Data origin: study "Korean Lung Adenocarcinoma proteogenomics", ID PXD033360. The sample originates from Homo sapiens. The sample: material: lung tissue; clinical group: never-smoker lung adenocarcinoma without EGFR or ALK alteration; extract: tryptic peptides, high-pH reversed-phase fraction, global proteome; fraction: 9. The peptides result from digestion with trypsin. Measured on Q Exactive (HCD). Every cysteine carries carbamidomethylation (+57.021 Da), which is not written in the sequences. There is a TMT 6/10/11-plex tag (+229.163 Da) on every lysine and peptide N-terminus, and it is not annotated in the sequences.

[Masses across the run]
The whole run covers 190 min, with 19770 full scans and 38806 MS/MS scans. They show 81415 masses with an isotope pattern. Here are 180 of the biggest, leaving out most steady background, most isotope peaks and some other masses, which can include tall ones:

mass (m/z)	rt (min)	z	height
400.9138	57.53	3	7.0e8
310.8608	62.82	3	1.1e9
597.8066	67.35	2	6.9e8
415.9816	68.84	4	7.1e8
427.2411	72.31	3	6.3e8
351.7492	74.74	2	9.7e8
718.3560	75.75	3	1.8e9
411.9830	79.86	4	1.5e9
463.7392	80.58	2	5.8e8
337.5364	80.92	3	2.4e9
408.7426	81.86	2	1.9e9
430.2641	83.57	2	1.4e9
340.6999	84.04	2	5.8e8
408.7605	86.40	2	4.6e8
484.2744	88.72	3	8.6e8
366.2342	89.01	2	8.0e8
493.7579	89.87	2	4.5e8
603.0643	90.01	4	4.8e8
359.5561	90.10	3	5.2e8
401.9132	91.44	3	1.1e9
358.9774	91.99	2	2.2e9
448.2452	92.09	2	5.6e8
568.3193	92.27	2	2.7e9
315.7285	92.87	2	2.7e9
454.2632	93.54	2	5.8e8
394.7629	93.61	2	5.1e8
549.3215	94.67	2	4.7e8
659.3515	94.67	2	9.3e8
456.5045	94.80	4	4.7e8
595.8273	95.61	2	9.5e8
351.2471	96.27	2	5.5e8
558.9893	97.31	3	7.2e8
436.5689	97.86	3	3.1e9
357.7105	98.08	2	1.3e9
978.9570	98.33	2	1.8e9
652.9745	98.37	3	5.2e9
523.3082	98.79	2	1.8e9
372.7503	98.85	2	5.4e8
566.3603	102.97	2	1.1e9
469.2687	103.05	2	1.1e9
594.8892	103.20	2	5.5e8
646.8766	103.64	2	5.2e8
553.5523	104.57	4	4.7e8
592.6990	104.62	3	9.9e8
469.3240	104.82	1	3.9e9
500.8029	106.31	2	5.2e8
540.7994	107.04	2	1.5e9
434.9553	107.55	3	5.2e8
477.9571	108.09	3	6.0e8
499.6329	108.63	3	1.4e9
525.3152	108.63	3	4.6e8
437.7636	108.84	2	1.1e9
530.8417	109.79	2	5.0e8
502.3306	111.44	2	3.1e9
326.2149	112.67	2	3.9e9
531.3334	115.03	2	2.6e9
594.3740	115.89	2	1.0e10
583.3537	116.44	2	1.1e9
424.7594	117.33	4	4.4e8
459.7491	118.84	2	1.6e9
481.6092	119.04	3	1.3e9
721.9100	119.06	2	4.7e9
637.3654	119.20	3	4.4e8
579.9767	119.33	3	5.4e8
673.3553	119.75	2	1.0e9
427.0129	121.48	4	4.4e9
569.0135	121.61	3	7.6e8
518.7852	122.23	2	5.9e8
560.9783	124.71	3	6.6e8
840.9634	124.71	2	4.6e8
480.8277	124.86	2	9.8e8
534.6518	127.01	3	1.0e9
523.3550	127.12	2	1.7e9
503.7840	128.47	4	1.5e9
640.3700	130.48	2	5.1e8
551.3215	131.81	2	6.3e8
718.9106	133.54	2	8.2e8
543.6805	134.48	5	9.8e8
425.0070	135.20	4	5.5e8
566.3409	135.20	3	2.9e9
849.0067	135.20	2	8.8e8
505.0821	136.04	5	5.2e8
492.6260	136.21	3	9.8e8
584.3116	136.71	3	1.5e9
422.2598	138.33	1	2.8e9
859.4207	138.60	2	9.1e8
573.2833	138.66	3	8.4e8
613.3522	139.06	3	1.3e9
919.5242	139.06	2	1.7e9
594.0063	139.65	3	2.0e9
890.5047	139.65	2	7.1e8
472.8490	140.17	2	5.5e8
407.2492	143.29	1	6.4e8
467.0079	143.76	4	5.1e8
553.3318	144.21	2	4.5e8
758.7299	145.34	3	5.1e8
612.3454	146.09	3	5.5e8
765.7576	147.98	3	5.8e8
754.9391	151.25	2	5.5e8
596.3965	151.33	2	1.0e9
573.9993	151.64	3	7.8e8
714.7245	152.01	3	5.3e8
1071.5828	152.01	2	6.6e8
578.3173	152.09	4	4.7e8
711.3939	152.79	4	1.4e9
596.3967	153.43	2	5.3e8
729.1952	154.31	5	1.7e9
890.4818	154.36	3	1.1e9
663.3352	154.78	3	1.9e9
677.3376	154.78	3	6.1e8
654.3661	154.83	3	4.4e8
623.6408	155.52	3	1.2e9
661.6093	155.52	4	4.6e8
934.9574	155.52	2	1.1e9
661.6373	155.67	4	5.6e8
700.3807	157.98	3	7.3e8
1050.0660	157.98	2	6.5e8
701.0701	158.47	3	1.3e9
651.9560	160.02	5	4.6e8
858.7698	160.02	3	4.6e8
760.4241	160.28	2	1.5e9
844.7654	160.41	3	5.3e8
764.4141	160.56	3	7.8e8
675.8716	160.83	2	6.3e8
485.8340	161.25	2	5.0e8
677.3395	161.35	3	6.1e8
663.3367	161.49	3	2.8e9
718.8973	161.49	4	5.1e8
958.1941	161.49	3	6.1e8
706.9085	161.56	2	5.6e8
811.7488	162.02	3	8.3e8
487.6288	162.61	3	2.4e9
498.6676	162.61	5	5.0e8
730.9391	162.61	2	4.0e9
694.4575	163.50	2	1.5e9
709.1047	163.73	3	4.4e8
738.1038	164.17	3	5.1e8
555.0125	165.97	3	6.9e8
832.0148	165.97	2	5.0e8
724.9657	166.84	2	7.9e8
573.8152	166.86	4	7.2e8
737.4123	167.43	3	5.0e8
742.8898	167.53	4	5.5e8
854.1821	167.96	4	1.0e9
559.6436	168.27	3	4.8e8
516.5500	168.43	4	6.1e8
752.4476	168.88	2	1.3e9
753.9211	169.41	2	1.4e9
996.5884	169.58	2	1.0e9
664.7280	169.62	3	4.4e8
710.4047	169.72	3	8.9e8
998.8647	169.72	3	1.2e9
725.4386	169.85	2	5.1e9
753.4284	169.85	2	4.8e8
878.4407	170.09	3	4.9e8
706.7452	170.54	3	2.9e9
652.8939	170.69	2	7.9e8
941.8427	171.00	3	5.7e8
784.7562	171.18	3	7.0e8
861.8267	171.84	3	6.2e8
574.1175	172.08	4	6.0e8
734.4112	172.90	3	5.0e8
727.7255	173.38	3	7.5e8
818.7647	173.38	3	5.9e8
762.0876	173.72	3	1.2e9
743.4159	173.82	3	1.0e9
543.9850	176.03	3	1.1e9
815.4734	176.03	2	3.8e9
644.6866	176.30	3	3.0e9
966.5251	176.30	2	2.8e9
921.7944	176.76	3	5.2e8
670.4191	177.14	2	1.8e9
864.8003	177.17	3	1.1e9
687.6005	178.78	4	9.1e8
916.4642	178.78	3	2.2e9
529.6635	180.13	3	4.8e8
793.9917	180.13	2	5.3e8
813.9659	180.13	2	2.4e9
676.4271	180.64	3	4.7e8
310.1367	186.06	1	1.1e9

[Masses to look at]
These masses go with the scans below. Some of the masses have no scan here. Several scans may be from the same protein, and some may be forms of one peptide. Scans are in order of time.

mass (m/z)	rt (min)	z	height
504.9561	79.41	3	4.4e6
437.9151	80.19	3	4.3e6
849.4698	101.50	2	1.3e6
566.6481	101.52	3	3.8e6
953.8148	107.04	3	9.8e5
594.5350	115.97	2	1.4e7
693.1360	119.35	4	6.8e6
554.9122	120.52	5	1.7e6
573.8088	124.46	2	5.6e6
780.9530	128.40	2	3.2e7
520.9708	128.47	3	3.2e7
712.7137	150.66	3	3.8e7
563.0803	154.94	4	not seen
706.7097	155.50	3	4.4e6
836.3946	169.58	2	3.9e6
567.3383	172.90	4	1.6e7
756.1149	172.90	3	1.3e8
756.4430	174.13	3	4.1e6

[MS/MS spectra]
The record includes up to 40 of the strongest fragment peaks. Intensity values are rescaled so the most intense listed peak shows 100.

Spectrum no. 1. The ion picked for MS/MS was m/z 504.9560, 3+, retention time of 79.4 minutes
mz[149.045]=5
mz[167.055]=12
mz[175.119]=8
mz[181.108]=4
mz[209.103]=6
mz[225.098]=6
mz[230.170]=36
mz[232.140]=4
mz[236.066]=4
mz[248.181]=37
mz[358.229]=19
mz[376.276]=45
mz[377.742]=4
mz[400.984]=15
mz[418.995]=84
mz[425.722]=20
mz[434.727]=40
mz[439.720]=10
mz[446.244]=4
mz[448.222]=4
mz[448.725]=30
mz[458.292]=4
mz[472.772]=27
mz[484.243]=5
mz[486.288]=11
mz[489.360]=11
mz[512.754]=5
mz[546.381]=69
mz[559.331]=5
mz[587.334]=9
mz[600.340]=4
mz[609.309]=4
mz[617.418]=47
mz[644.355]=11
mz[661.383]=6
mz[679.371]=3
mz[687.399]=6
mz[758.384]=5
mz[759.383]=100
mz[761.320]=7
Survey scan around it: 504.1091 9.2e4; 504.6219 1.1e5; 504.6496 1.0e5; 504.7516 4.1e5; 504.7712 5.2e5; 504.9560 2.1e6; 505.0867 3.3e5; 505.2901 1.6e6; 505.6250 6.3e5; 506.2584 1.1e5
Assignment: QQTGDHAGIK [99%]
Source protein: Stimulator of interferon genes protein (STING1, Q86WV6)
Matched peaks: 376.276 is y1, 489.360 is y2, 546.381 is y3, 617.418 is y4, 377.742 is y5^2, 358.229 is b1, 486.288 is b2, 587.334 is b3, 644.355 is b4, 759.383 is b5, 448.725 is b6^2, 484.243 is b7^2, 512.754 is b8^2, 439.720 is b6-H2O^2, 458.292 is a2, 181.108 is internal HA-CO, 209.103 is internal HA, 230.170 is cleaved tag

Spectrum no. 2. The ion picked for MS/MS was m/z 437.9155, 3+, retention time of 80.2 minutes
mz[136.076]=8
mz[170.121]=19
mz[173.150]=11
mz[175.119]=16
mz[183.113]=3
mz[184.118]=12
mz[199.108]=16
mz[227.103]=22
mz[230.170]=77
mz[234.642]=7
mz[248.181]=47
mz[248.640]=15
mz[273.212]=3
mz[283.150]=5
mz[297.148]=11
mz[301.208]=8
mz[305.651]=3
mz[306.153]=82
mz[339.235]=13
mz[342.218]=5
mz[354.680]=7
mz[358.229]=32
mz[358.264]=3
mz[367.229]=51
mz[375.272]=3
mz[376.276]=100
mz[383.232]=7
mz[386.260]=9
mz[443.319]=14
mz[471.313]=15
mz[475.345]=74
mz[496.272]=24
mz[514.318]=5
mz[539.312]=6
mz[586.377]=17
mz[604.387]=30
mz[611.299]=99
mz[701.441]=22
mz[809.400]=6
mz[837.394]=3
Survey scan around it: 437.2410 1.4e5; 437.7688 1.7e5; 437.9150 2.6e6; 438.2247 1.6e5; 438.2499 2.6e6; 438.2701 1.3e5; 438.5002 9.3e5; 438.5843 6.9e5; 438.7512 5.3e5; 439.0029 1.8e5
Assignment: HEDPEVK [99%]
Source protein: Immunoglobulin gamma-1 heavy chain (P0DOX5) (or a close relative)
Matched peaks: 376.276 is y1, 475.345 is y2, 604.387 is y3, 701.441 is y4, 367.229 is b1, 184.118 is b1^2, 496.272 is b2, 248.640 is b2^2, 611.299 is b3, 306.153 is b3^2, 354.680 is b4^2, 837.394 is b5, 358.264 is y1-H2O, 586.377 is y3-H2O, 342.218 is y4-H2O^2, 297.148 is b3-H2O^2, 339.235 is a1, 809.400 is a5, 199.108 is internal PE-CO, 227.103 is internal PE, 230.170 is cleaved tag

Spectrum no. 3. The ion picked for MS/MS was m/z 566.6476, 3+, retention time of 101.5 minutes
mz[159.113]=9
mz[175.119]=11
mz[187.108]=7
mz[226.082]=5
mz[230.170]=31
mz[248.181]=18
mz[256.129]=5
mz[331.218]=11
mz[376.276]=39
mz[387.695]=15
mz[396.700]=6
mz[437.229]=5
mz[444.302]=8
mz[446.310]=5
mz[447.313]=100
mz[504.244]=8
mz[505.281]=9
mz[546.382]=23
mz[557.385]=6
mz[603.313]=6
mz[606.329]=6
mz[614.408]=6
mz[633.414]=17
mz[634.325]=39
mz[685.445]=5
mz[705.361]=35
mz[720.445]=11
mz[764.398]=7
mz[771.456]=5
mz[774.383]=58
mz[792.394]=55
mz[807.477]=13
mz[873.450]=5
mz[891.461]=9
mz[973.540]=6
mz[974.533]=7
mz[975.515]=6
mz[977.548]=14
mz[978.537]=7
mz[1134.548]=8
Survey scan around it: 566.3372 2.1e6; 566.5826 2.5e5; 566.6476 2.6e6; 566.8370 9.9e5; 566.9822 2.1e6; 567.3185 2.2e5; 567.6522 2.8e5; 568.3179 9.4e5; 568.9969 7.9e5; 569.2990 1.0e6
Assignment: TSSEASVSSSVAK [99%]
Source protein: CDKN2A-interacting protein (CDKN2AIP, Q9NXV6)
Matched peaks: 376.276 is y1, 447.313 is y2, 546.382 is y3, 633.414 is y4, 720.445 is y5, 807.477 is y6, 331.218 is b1, 505.281 is b3, 634.325 is b4, 705.361 is b5, 792.394 is b6, 891.461 is b7, 774.383 is b6-H2O, 873.450 is b7-H2O, 1134.548 is b10-H2O, 606.329 is a4, 764.398 is a6, 159.113 is internal SV-CO, 187.108 is internal SV, 230.170 is cleaved tag

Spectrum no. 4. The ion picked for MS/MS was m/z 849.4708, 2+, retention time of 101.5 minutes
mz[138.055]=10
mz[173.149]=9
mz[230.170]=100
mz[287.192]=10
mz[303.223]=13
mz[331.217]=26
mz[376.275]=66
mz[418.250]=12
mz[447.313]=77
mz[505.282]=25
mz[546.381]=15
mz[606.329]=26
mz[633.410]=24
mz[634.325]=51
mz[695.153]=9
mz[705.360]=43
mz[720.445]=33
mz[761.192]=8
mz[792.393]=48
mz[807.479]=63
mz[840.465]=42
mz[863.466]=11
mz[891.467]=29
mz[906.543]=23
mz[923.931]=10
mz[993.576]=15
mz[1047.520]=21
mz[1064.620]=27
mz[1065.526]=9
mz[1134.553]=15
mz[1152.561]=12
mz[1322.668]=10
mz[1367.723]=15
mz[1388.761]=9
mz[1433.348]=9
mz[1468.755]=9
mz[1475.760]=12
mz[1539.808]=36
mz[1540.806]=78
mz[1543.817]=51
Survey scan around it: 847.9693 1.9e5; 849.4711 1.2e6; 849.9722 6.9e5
Same neutral mass as scan 3, in a different charge state and at about the same time. The peaks in common include scan 3's b6, b7, y1, y2, y3, y4, y5 and y6.
Assignment: TSSEASVSSSVAK [99%]
Source protein: CDKN2A-interacting protein (CDKN2AIP, Q9NXV6)
Matched peaks: 376.275 is y1, 447.313 is y2, 546.381 is y3, 633.410 is y4, 720.445 is y5, 807.479 is y6, 906.543 is y7, 993.576 is y8, 1064.620 is y9, 1367.723 is y12, 331.217 is b1, 418.250 is b2, 505.282 is b3, 634.325 is b4, 705.360 is b5, 792.393 is b6, 891.467 is b7, 1065.526 is b9, 1152.561 is b10, 1322.668 is b12, 1047.520 is b9-H2O, 1134.553 is b10-H2O, 303.223 is a1, 606.329 is a4, 863.466 is a7, 840.465 is p-H2O^2, 230.170 is cleaved tag

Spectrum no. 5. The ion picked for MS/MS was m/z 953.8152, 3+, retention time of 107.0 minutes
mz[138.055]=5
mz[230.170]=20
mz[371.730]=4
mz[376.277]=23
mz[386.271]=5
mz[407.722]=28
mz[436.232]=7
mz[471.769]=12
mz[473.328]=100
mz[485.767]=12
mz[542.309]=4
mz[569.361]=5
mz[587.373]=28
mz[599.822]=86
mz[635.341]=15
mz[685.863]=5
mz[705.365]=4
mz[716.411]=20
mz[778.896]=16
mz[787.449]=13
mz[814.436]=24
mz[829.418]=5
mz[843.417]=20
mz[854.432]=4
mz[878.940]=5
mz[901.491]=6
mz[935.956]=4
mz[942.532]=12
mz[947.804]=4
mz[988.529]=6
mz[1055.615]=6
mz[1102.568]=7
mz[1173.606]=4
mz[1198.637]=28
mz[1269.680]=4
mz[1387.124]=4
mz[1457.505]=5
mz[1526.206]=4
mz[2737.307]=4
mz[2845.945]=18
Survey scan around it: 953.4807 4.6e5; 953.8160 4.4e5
Assignment: RAQGGDGVLDATGEEANSNAENPK picked at isotope +1 [99%]
Source protein: Putative ATP-dependent RNA helicase DHX57 (DHX57, Q6P158)
Matched peaks: 376.277 is y1, 473.328 is y2, 587.373 is y3, 716.411 is y4, 787.449 is y5, 901.491 is y6, 988.529 is y7, 1102.568 is y8, 1173.606 is y9, 386.271 is b1, 814.436 is b6, 407.722 is b6^2, 436.232 is b7^2, 485.767 is b8^2, 542.309 is b9^2, 1198.637 is b10, 599.822 is b10^2, 1269.680 is b11, 635.341 is b11^2, 685.863 is b12^2, 778.896 is b14^2, 843.417 is b15^2, 878.940 is b16^2, 935.956 is b17^2, 569.361 is y3-H2O, 854.432 is b7-NH3, 705.365 is b13-H2O^2, 947.804 is p-NH3^3, 230.170 is cleaved tag

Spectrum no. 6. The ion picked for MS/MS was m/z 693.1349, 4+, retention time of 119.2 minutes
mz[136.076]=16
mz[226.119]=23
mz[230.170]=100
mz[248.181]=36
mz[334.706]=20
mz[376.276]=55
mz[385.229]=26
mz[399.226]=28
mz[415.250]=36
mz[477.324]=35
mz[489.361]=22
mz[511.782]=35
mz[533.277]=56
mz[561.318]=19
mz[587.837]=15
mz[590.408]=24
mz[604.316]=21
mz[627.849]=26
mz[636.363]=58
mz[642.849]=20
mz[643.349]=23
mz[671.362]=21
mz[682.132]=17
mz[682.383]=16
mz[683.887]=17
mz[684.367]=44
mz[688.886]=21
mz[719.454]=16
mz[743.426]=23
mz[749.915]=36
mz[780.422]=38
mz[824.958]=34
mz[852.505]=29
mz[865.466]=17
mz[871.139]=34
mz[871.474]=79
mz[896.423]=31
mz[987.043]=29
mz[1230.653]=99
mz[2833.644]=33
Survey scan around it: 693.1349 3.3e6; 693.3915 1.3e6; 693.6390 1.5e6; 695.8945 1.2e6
Assignment: GQPREPQVYTLPPSRDELTK [99%]
Source protein: Immunoglobulin gamma-1 heavy chain (P0DOX5) (or a close relative)
Matched peaks: 376.276 is y1, 477.324 is y2, 590.408 is y3, 719.454 is y4, 587.837 is y8^2, 636.363 is y9^2, 743.426 is y11^2, 824.958 is y12^2, 987.043 is y15^2, 415.250 is b2, 334.706 is b4^2, 399.226 is b5^2, 511.782 is b7^2, 561.318 is b8^2, 642.849 is b9^2, 749.915 is b11^2, 684.367 is b16^3, 627.849 is y9-NH3^2, 780.422 is b5-NH3, 688.886 is p-NH3^4, 226.119 is internal QP, 136.076 is imm(Y), 230.170 is cleaved tag, 643.349 is b9^2 13C

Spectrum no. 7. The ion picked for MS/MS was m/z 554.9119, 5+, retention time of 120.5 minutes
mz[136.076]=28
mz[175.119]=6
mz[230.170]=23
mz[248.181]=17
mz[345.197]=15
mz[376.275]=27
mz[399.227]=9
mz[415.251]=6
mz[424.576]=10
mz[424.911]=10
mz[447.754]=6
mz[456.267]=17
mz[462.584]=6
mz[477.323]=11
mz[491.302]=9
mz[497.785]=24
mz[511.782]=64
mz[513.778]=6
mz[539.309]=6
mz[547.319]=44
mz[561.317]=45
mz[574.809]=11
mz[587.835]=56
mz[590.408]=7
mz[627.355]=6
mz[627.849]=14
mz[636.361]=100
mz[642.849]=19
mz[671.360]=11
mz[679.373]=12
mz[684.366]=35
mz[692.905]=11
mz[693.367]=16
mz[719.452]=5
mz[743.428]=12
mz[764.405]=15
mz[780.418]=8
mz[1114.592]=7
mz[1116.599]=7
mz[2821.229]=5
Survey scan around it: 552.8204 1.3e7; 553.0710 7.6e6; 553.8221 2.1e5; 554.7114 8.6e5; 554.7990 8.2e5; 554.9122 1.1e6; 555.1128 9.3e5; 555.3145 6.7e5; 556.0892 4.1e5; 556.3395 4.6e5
Assignment: GQPREPQVYTLPPSRDELTK picked at isotope +1 [99%]
Source protein: Immunoglobulin gamma-1 heavy chain (P0DOX5) (or a close relative)
Matched peaks: 376.275 is y1, 477.323 is y2, 590.408 is y3, 719.452 is y4, 539.309 is y7^2, 587.835 is y8^2, 636.361 is y9^2, 424.576 is y9^3, 692.905 is y10^2, 743.428 is y11^2, 415.251 is b2, 399.227 is b5^2, 447.754 is b6^2, 511.782 is b7^2, 561.317 is b8^2, 642.849 is b9^2, 693.367 is b10^2, 684.366 is b16^3, 627.355 is y9-H2O^2, 627.849 is y9-NH3^2, 780.418 is b5-NH3, 136.076 is imm(Y), 230.170 is cleaved tag, 424.911 is y9^3 13C

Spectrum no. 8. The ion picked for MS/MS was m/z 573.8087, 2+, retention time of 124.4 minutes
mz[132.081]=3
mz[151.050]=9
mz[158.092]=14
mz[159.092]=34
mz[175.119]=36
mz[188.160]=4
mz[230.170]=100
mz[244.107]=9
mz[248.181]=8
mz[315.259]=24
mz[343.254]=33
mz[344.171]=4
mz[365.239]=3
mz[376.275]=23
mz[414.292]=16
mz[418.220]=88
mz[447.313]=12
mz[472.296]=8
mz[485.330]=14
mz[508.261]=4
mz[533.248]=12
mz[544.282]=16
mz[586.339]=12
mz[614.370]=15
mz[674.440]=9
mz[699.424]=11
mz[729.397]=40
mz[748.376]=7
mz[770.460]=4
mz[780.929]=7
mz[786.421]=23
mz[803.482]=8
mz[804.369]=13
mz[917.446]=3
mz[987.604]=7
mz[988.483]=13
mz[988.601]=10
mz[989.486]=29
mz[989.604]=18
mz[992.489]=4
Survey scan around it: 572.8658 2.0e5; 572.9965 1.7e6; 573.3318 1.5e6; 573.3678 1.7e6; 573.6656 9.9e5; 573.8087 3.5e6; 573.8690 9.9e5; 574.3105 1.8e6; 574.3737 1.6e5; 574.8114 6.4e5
Assignment: LAAEDGWR [99%]
Source protein: Coronin-2A (CORO2A, Q92828)
Matched peaks: 175.119 is y1, 418.220 is y3, 533.248 is y4, 804.369 is y7, 343.254 is b1, 414.292 is b2, 485.330 is b3, 614.370 is b4, 729.397 is b5, 786.421 is b6, 158.092 is y1-NH3, 344.171 is y2-NH3, 315.259 is a1, 244.107 is internal GW, 159.092 is imm(W), 230.170 is cleaved tag

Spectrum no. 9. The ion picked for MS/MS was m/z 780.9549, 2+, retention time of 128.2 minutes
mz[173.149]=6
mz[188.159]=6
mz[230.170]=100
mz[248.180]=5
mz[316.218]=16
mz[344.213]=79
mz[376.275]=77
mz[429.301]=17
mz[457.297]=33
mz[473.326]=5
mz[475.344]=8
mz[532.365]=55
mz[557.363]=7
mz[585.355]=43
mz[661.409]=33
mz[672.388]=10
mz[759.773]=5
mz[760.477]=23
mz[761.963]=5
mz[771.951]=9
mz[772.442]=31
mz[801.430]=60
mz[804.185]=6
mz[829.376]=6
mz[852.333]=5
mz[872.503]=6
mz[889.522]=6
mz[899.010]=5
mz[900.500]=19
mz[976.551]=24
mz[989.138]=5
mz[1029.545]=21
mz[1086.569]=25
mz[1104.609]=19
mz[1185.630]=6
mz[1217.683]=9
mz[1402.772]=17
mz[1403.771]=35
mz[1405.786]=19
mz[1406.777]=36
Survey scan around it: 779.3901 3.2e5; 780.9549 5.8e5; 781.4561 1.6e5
Assignment: NLQSEVEGVK [99%]
Source protein: Vesicle-associated membrane protein 8 (VAMP8, Q9BV40)
Matched peaks: 376.275 is y1, 475.344 is y2, 532.365 is y3, 661.409 is y4, 760.477 is y5, 889.522 is y6, 976.551 is y7, 1104.609 is y8, 1217.683 is y9, 344.213 is b1, 457.297 is b2, 585.355 is b3, 672.388 is b4, 801.430 is b5, 900.500 is b6, 1029.545 is b7, 1086.569 is b8, 1185.630 is b9, 316.218 is a1, 429.301 is a2, 557.363 is a3, 872.503 is a6, 771.951 is p-H2O^2, 772.442 is p-NH3^2, 230.170 is cleaved tag

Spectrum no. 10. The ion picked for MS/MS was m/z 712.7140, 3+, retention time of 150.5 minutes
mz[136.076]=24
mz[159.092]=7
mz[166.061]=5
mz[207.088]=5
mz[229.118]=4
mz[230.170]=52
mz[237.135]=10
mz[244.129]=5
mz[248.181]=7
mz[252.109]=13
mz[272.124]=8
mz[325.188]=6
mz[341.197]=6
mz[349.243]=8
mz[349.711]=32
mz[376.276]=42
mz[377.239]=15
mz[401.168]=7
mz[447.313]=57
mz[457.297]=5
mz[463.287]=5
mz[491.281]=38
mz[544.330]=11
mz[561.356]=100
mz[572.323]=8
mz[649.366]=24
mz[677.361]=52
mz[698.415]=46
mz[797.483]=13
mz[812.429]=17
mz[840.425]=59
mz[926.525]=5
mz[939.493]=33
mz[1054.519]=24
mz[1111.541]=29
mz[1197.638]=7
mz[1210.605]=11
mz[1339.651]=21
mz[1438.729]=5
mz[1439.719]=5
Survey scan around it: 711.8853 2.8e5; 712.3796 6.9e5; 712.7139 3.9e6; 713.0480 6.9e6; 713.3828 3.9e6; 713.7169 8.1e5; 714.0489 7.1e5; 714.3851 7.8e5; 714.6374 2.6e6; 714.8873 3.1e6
Assignment: FNWYVDGVEVHNAK [99%]
Source protein: Immunoglobulin gamma-1 heavy chain (P0DOX5) (or a close relative)
Matched peaks: 376.276 is y1, 447.313 is y2, 561.356 is y3, 698.415 is y4, 349.711 is y4^2, 797.483 is y5, 926.525 is y6, 1197.638 is y9, 377.239 is b1, 491.281 is b2, 677.361 is b3, 840.425 is b4, 939.493 is b5, 1054.519 is b6, 1111.541 is b7, 1210.605 is b8, 1339.651 is b9, 1438.729 is b10, 544.330 is y3-NH3, 341.197 is y4-NH3^2, 349.243 is a1, 463.287 is a2, 649.366 is a3, 812.429 is a4, 229.118 is internal VE, 237.135 is internal VH, 252.109 is internal HN, 272.124 is internal VDG, 401.168 is internal DGVE, 136.076 is imm(Y), 159.092 is imm(W), 230.170 is cleaved tag

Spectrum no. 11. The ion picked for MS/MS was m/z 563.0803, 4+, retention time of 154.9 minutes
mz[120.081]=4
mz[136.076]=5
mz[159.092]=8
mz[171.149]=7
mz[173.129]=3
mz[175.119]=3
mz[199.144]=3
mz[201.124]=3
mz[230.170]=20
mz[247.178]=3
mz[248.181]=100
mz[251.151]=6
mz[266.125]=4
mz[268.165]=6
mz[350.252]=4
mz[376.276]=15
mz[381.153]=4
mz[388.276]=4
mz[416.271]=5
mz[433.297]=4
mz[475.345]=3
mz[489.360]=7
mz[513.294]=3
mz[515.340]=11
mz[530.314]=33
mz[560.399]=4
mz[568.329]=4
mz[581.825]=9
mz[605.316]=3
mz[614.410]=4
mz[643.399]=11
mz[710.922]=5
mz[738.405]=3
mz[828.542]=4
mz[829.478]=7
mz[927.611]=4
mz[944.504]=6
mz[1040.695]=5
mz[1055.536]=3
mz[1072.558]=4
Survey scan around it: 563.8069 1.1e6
Assignment: VVSVLTVLHQDWLN[Ammonia-loss]GK [75%]
Source protein: Immunoglobulin gamma-1 heavy chain (P0DOX5) (or a close relative), if the peptide is right
Matched peaks: 376.276 is y1, 433.297 is y2, 530.314 is y3, 643.399 is y4, 829.478 is y5, 944.504 is y6, 1072.558 is y7, 605.316 is y8^2, 515.340 is b3, 614.410 is b4, 828.542 is b6, 927.611 is b7, 1040.695 is b8, 710.922 is b11^2, 416.271 is y2-NH3, 1055.536 is y7-NH3, 381.153 is internal HQD, 159.092 is imm(W), 230.170 is cleaved tag

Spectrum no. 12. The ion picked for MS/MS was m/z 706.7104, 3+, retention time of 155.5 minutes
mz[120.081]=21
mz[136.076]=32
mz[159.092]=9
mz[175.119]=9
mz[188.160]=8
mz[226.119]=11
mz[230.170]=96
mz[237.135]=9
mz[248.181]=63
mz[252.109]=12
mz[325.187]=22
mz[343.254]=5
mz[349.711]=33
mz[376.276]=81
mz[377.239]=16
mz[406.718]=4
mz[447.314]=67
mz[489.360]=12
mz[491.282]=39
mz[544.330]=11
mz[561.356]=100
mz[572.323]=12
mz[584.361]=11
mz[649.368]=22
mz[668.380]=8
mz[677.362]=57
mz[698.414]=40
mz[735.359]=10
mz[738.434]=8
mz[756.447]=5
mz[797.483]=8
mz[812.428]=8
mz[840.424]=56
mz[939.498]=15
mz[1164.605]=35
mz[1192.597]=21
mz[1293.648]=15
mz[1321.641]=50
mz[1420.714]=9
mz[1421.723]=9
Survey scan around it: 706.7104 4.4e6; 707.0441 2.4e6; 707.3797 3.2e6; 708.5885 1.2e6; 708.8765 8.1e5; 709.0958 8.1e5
Relative to scan 10, this peptide measures about 18.01 Da lighter. Recurring here: that scan's b4, b5, y1, y2, y3, y4, y4^2 and y5. Shifted by that mass: scan 10's b8 to 1192.597, b9 to 1321.641, b10 to 1420.714.
Assignment: FNWYVD[Dehydrated]GVEVHNAK [80%]
Source protein: Immunoglobulin gamma-1 heavy chain (P0DOX5) (or a close relative), if the peptide is right
Matched peaks: 376.276 is y1, 447.314 is y2, 561.356 is y3, 698.414 is y4, 349.711 is y4^2, 797.483 is y5, 377.239 is b1, 491.282 is b2, 677.362 is b3, 840.424 is b4, 939.498 is b5, 1192.597 is b8, 1321.641 is b9, 1420.714 is b10, 544.330 is y3-NH3, 649.368 is a3, 812.428 is a4, 1164.605 is a8, 1293.648 is a9, 237.135 is internal VH, 252.109 is internal HN, 120.081 is imm(F), 136.076 is imm(Y), 159.092 is imm(W), 230.170 is cleaved tag, 1421.723 is b10 13C

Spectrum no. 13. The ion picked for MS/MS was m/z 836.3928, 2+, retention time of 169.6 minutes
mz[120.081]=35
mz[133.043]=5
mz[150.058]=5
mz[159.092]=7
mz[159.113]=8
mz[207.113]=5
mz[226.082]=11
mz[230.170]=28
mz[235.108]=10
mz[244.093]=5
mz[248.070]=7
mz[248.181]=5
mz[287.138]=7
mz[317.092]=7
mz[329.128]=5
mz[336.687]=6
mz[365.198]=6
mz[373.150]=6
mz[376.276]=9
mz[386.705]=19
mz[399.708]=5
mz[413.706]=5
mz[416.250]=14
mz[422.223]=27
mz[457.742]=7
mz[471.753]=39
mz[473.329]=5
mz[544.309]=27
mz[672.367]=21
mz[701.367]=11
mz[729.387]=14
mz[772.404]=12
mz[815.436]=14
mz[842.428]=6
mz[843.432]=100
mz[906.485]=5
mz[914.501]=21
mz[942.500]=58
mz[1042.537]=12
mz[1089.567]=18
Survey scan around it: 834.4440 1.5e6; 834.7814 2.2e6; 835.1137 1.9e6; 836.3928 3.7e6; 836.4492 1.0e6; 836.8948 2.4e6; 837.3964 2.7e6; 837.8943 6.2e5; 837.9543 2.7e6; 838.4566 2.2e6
Assignment: WQQGNVFSCSVM [99%]
Source protein: Immunoglobulin gamma-1 heavy chain (P0DOX5) (or a close relative)
Matched peaks: 150.058 is y1, 416.250 is b1, 544.309 is b2, 672.367 is b3, 729.387 is b4, 843.432 is b5, 942.500 is b6, 1089.567 is b7, 815.436 is a5, 914.501 is a6, 207.113 is internal FS-CO, 235.108 is internal FS, 248.070 is internal SC, 120.081 is imm(F), 133.043 is imm(C(cam)), 159.092 is imm(W), 230.170 is cleaved tag

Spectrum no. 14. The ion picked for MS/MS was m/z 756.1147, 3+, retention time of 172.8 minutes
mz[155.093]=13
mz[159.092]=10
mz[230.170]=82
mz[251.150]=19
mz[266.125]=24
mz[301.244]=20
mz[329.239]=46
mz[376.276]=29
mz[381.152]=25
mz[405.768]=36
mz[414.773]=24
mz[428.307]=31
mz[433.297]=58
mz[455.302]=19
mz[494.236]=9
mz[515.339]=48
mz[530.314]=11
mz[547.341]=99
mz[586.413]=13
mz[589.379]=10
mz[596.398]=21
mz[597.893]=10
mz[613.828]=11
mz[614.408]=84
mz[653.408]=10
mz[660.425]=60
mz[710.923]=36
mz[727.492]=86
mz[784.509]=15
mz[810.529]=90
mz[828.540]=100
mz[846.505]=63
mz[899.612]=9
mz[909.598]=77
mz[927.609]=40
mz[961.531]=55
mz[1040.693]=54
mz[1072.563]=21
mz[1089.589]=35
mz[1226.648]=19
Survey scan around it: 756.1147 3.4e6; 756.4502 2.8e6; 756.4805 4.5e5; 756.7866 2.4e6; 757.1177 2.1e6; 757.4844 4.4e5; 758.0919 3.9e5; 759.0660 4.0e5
Assignment: VVSVLTVLHQDWLNGK [99%]
Source protein: Immunoglobulin gamma-1 heavy chain (P0DOX5) (or a close relative)
Matched peaks: 376.276 is y1, 433.297 is y2, 547.341 is y3, 660.425 is y4, 846.505 is y5, 961.531 is y6, 1089.589 is y7, 1226.648 is y8, 613.828 is y8^2, 329.239 is b1, 428.307 is b2, 515.339 is b3, 614.408 is b4, 727.492 is b5, 828.540 is b6, 927.609 is b7, 1040.693 is b8, 589.379 is b9^2, 653.408 is b10^2, 710.923 is b11^2, 530.314 is y3-NH3, 1072.563 is y7-NH3, 596.398 is b4-H2O, 810.529 is b6-H2O, 909.598 is b7-H2O, 301.244 is a1, 586.413 is a4, 899.612 is a7, 251.150 is internal LH, 266.125 is internal HQ, 381.152 is internal HQD, 494.236 is internal LHQD, 159.092 is imm(W), 230.170 is cleaved tag

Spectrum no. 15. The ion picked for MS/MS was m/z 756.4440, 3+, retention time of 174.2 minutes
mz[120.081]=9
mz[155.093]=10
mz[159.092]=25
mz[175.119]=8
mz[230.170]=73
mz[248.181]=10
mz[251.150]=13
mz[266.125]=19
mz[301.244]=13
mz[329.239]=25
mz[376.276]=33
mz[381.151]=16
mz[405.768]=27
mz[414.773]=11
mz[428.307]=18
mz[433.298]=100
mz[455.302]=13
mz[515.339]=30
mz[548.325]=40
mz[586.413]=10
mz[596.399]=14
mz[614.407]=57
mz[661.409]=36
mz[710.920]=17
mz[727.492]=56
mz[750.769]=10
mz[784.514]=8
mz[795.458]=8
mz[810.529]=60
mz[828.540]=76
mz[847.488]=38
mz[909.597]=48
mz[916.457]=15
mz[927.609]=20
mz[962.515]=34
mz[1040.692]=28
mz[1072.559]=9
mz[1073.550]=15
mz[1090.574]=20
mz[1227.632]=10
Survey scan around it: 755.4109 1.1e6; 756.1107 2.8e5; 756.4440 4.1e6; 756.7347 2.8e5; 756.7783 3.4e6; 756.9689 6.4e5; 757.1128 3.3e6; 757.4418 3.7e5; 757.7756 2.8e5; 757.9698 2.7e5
Relative to scan 14, the neutral mass is about 0.99 Da heavier. The peaks in common include that scan's b4, b5, b6, b7, b8, b11^2, y1 and y2. Shifted by that mass: scan 14's y3 to 548.325, y4 to 661.409, y5 to 847.488, y6 to 962.515, y7 to 1090.574.
Assignment: VVSVLTVLHQDWLN[Deamidated]GK [99%]
Source protein: Immunoglobulin gamma-1 heavy chain (P0DOX5) (or a close relative)
Matched peaks: 376.276 is y1, 433.298 is y2, 548.325 is y3, 661.409 is y4, 847.488 is y5, 962.515 is y6, 1090.574 is y7, 1227.632 is y8, 329.239 is b1, 428.307 is b2, 515.339 is b3, 614.407 is b4, 727.492 is b5, 828.540 is b6, 927.609 is b7, 1040.692 is b8, 710.920 is b11^2, 1072.559 is y7-H2O, 1073.550 is y7-NH3, 596.399 is b4-H2O, 810.529 is b6-H2O, 909.597 is b7-H2O, 301.244 is a1, 586.413 is a4, 750.769 is p-NH3^3, 251.150 is internal LH, 266.125 is internal HQ, 381.151 is internal HQD, 159.092 is imm(W), 230.170 is cleaved tag

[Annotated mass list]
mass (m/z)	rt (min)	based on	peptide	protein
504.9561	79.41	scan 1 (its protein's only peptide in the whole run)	QQTGDHAGIK	STING1 (rests on one peptide)
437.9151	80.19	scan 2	HEDPEVK	Immunoglobulin gamma-1 heavy chain (P0DOX5) (or a close relative)
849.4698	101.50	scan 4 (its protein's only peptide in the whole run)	TSSEASVSSSVAK	CDKN2AIP (rests on one peptide)
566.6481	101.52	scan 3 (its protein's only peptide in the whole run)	TSSEASVSSSVAK	CDKN2AIP (rests on one peptide)
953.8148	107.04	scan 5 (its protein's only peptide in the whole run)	RAQGGDGVLDATGEEANSNAENPK picked at isotope +1	DHX57 (rests on one peptide)
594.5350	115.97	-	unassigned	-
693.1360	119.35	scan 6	GQPREPQVYTLPPSRDELTK	Immunoglobulin gamma-1 heavy chain (P0DOX5) (or a close relative)
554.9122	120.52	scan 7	GQPREPQVYTLPPSRDELTK picked at isotope +1	Immunoglobulin gamma-1 heavy chain (P0DOX5) (or a close relative)
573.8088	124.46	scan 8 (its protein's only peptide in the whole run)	LAAEDGWR	CORO2A (rests on one peptide)
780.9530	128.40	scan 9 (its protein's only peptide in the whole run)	NLQSEVEGVK	VAMP8 (rests on one peptide)
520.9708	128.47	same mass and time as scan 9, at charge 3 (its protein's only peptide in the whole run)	NLQSEVEGVK	VAMP8 (rests on one peptide)
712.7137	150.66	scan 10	FNWYVDGVEVHNAK	Immunoglobulin gamma-1 heavy chain (P0DOX5) (or a close relative)
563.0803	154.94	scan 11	VVSVLTVLHQDWLN[Ammonia-loss]GK (uncertain)	Immunoglobulin gamma-1 heavy chain (P0DOX5) (or a close relative), if the peptide is right
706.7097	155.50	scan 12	FNWYVD[Dehydrated]GVEVHNAK (uncertain)	Immunoglobulin gamma-1 heavy chain (P0DOX5) (or a close relative), if the peptide is right
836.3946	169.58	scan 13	WQQGNVFSCSVM	Immunoglobulin gamma-1 heavy chain (P0DOX5) (or a close relative)
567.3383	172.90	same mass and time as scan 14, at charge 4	VVSVLTVLHQDWLNGK	Immunoglobulin gamma-1 heavy chain (P0DOX5) (or a close relative)
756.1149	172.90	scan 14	VVSVLTVLHQDWLNGK	Immunoglobulin gamma-1 heavy chain (P0DOX5) (or a close relative)
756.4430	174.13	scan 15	VVSVLTVLHQDWLN[Deamidated]GK	Immunoglobulin gamma-1 heavy chain (P0DOX5) (or a close relative)

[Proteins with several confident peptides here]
- Scans 2, 6, 7, 10, 13, 14 and 15: 5 peptides of Immunoglobulin gamma-1 heavy chain (P0DOX5). These scans cover residues 270-290, 304-319, 343-362 and 419-430 of its 449 residues. Each could also come from a close relative. Scans 11 and 12 may belong here too.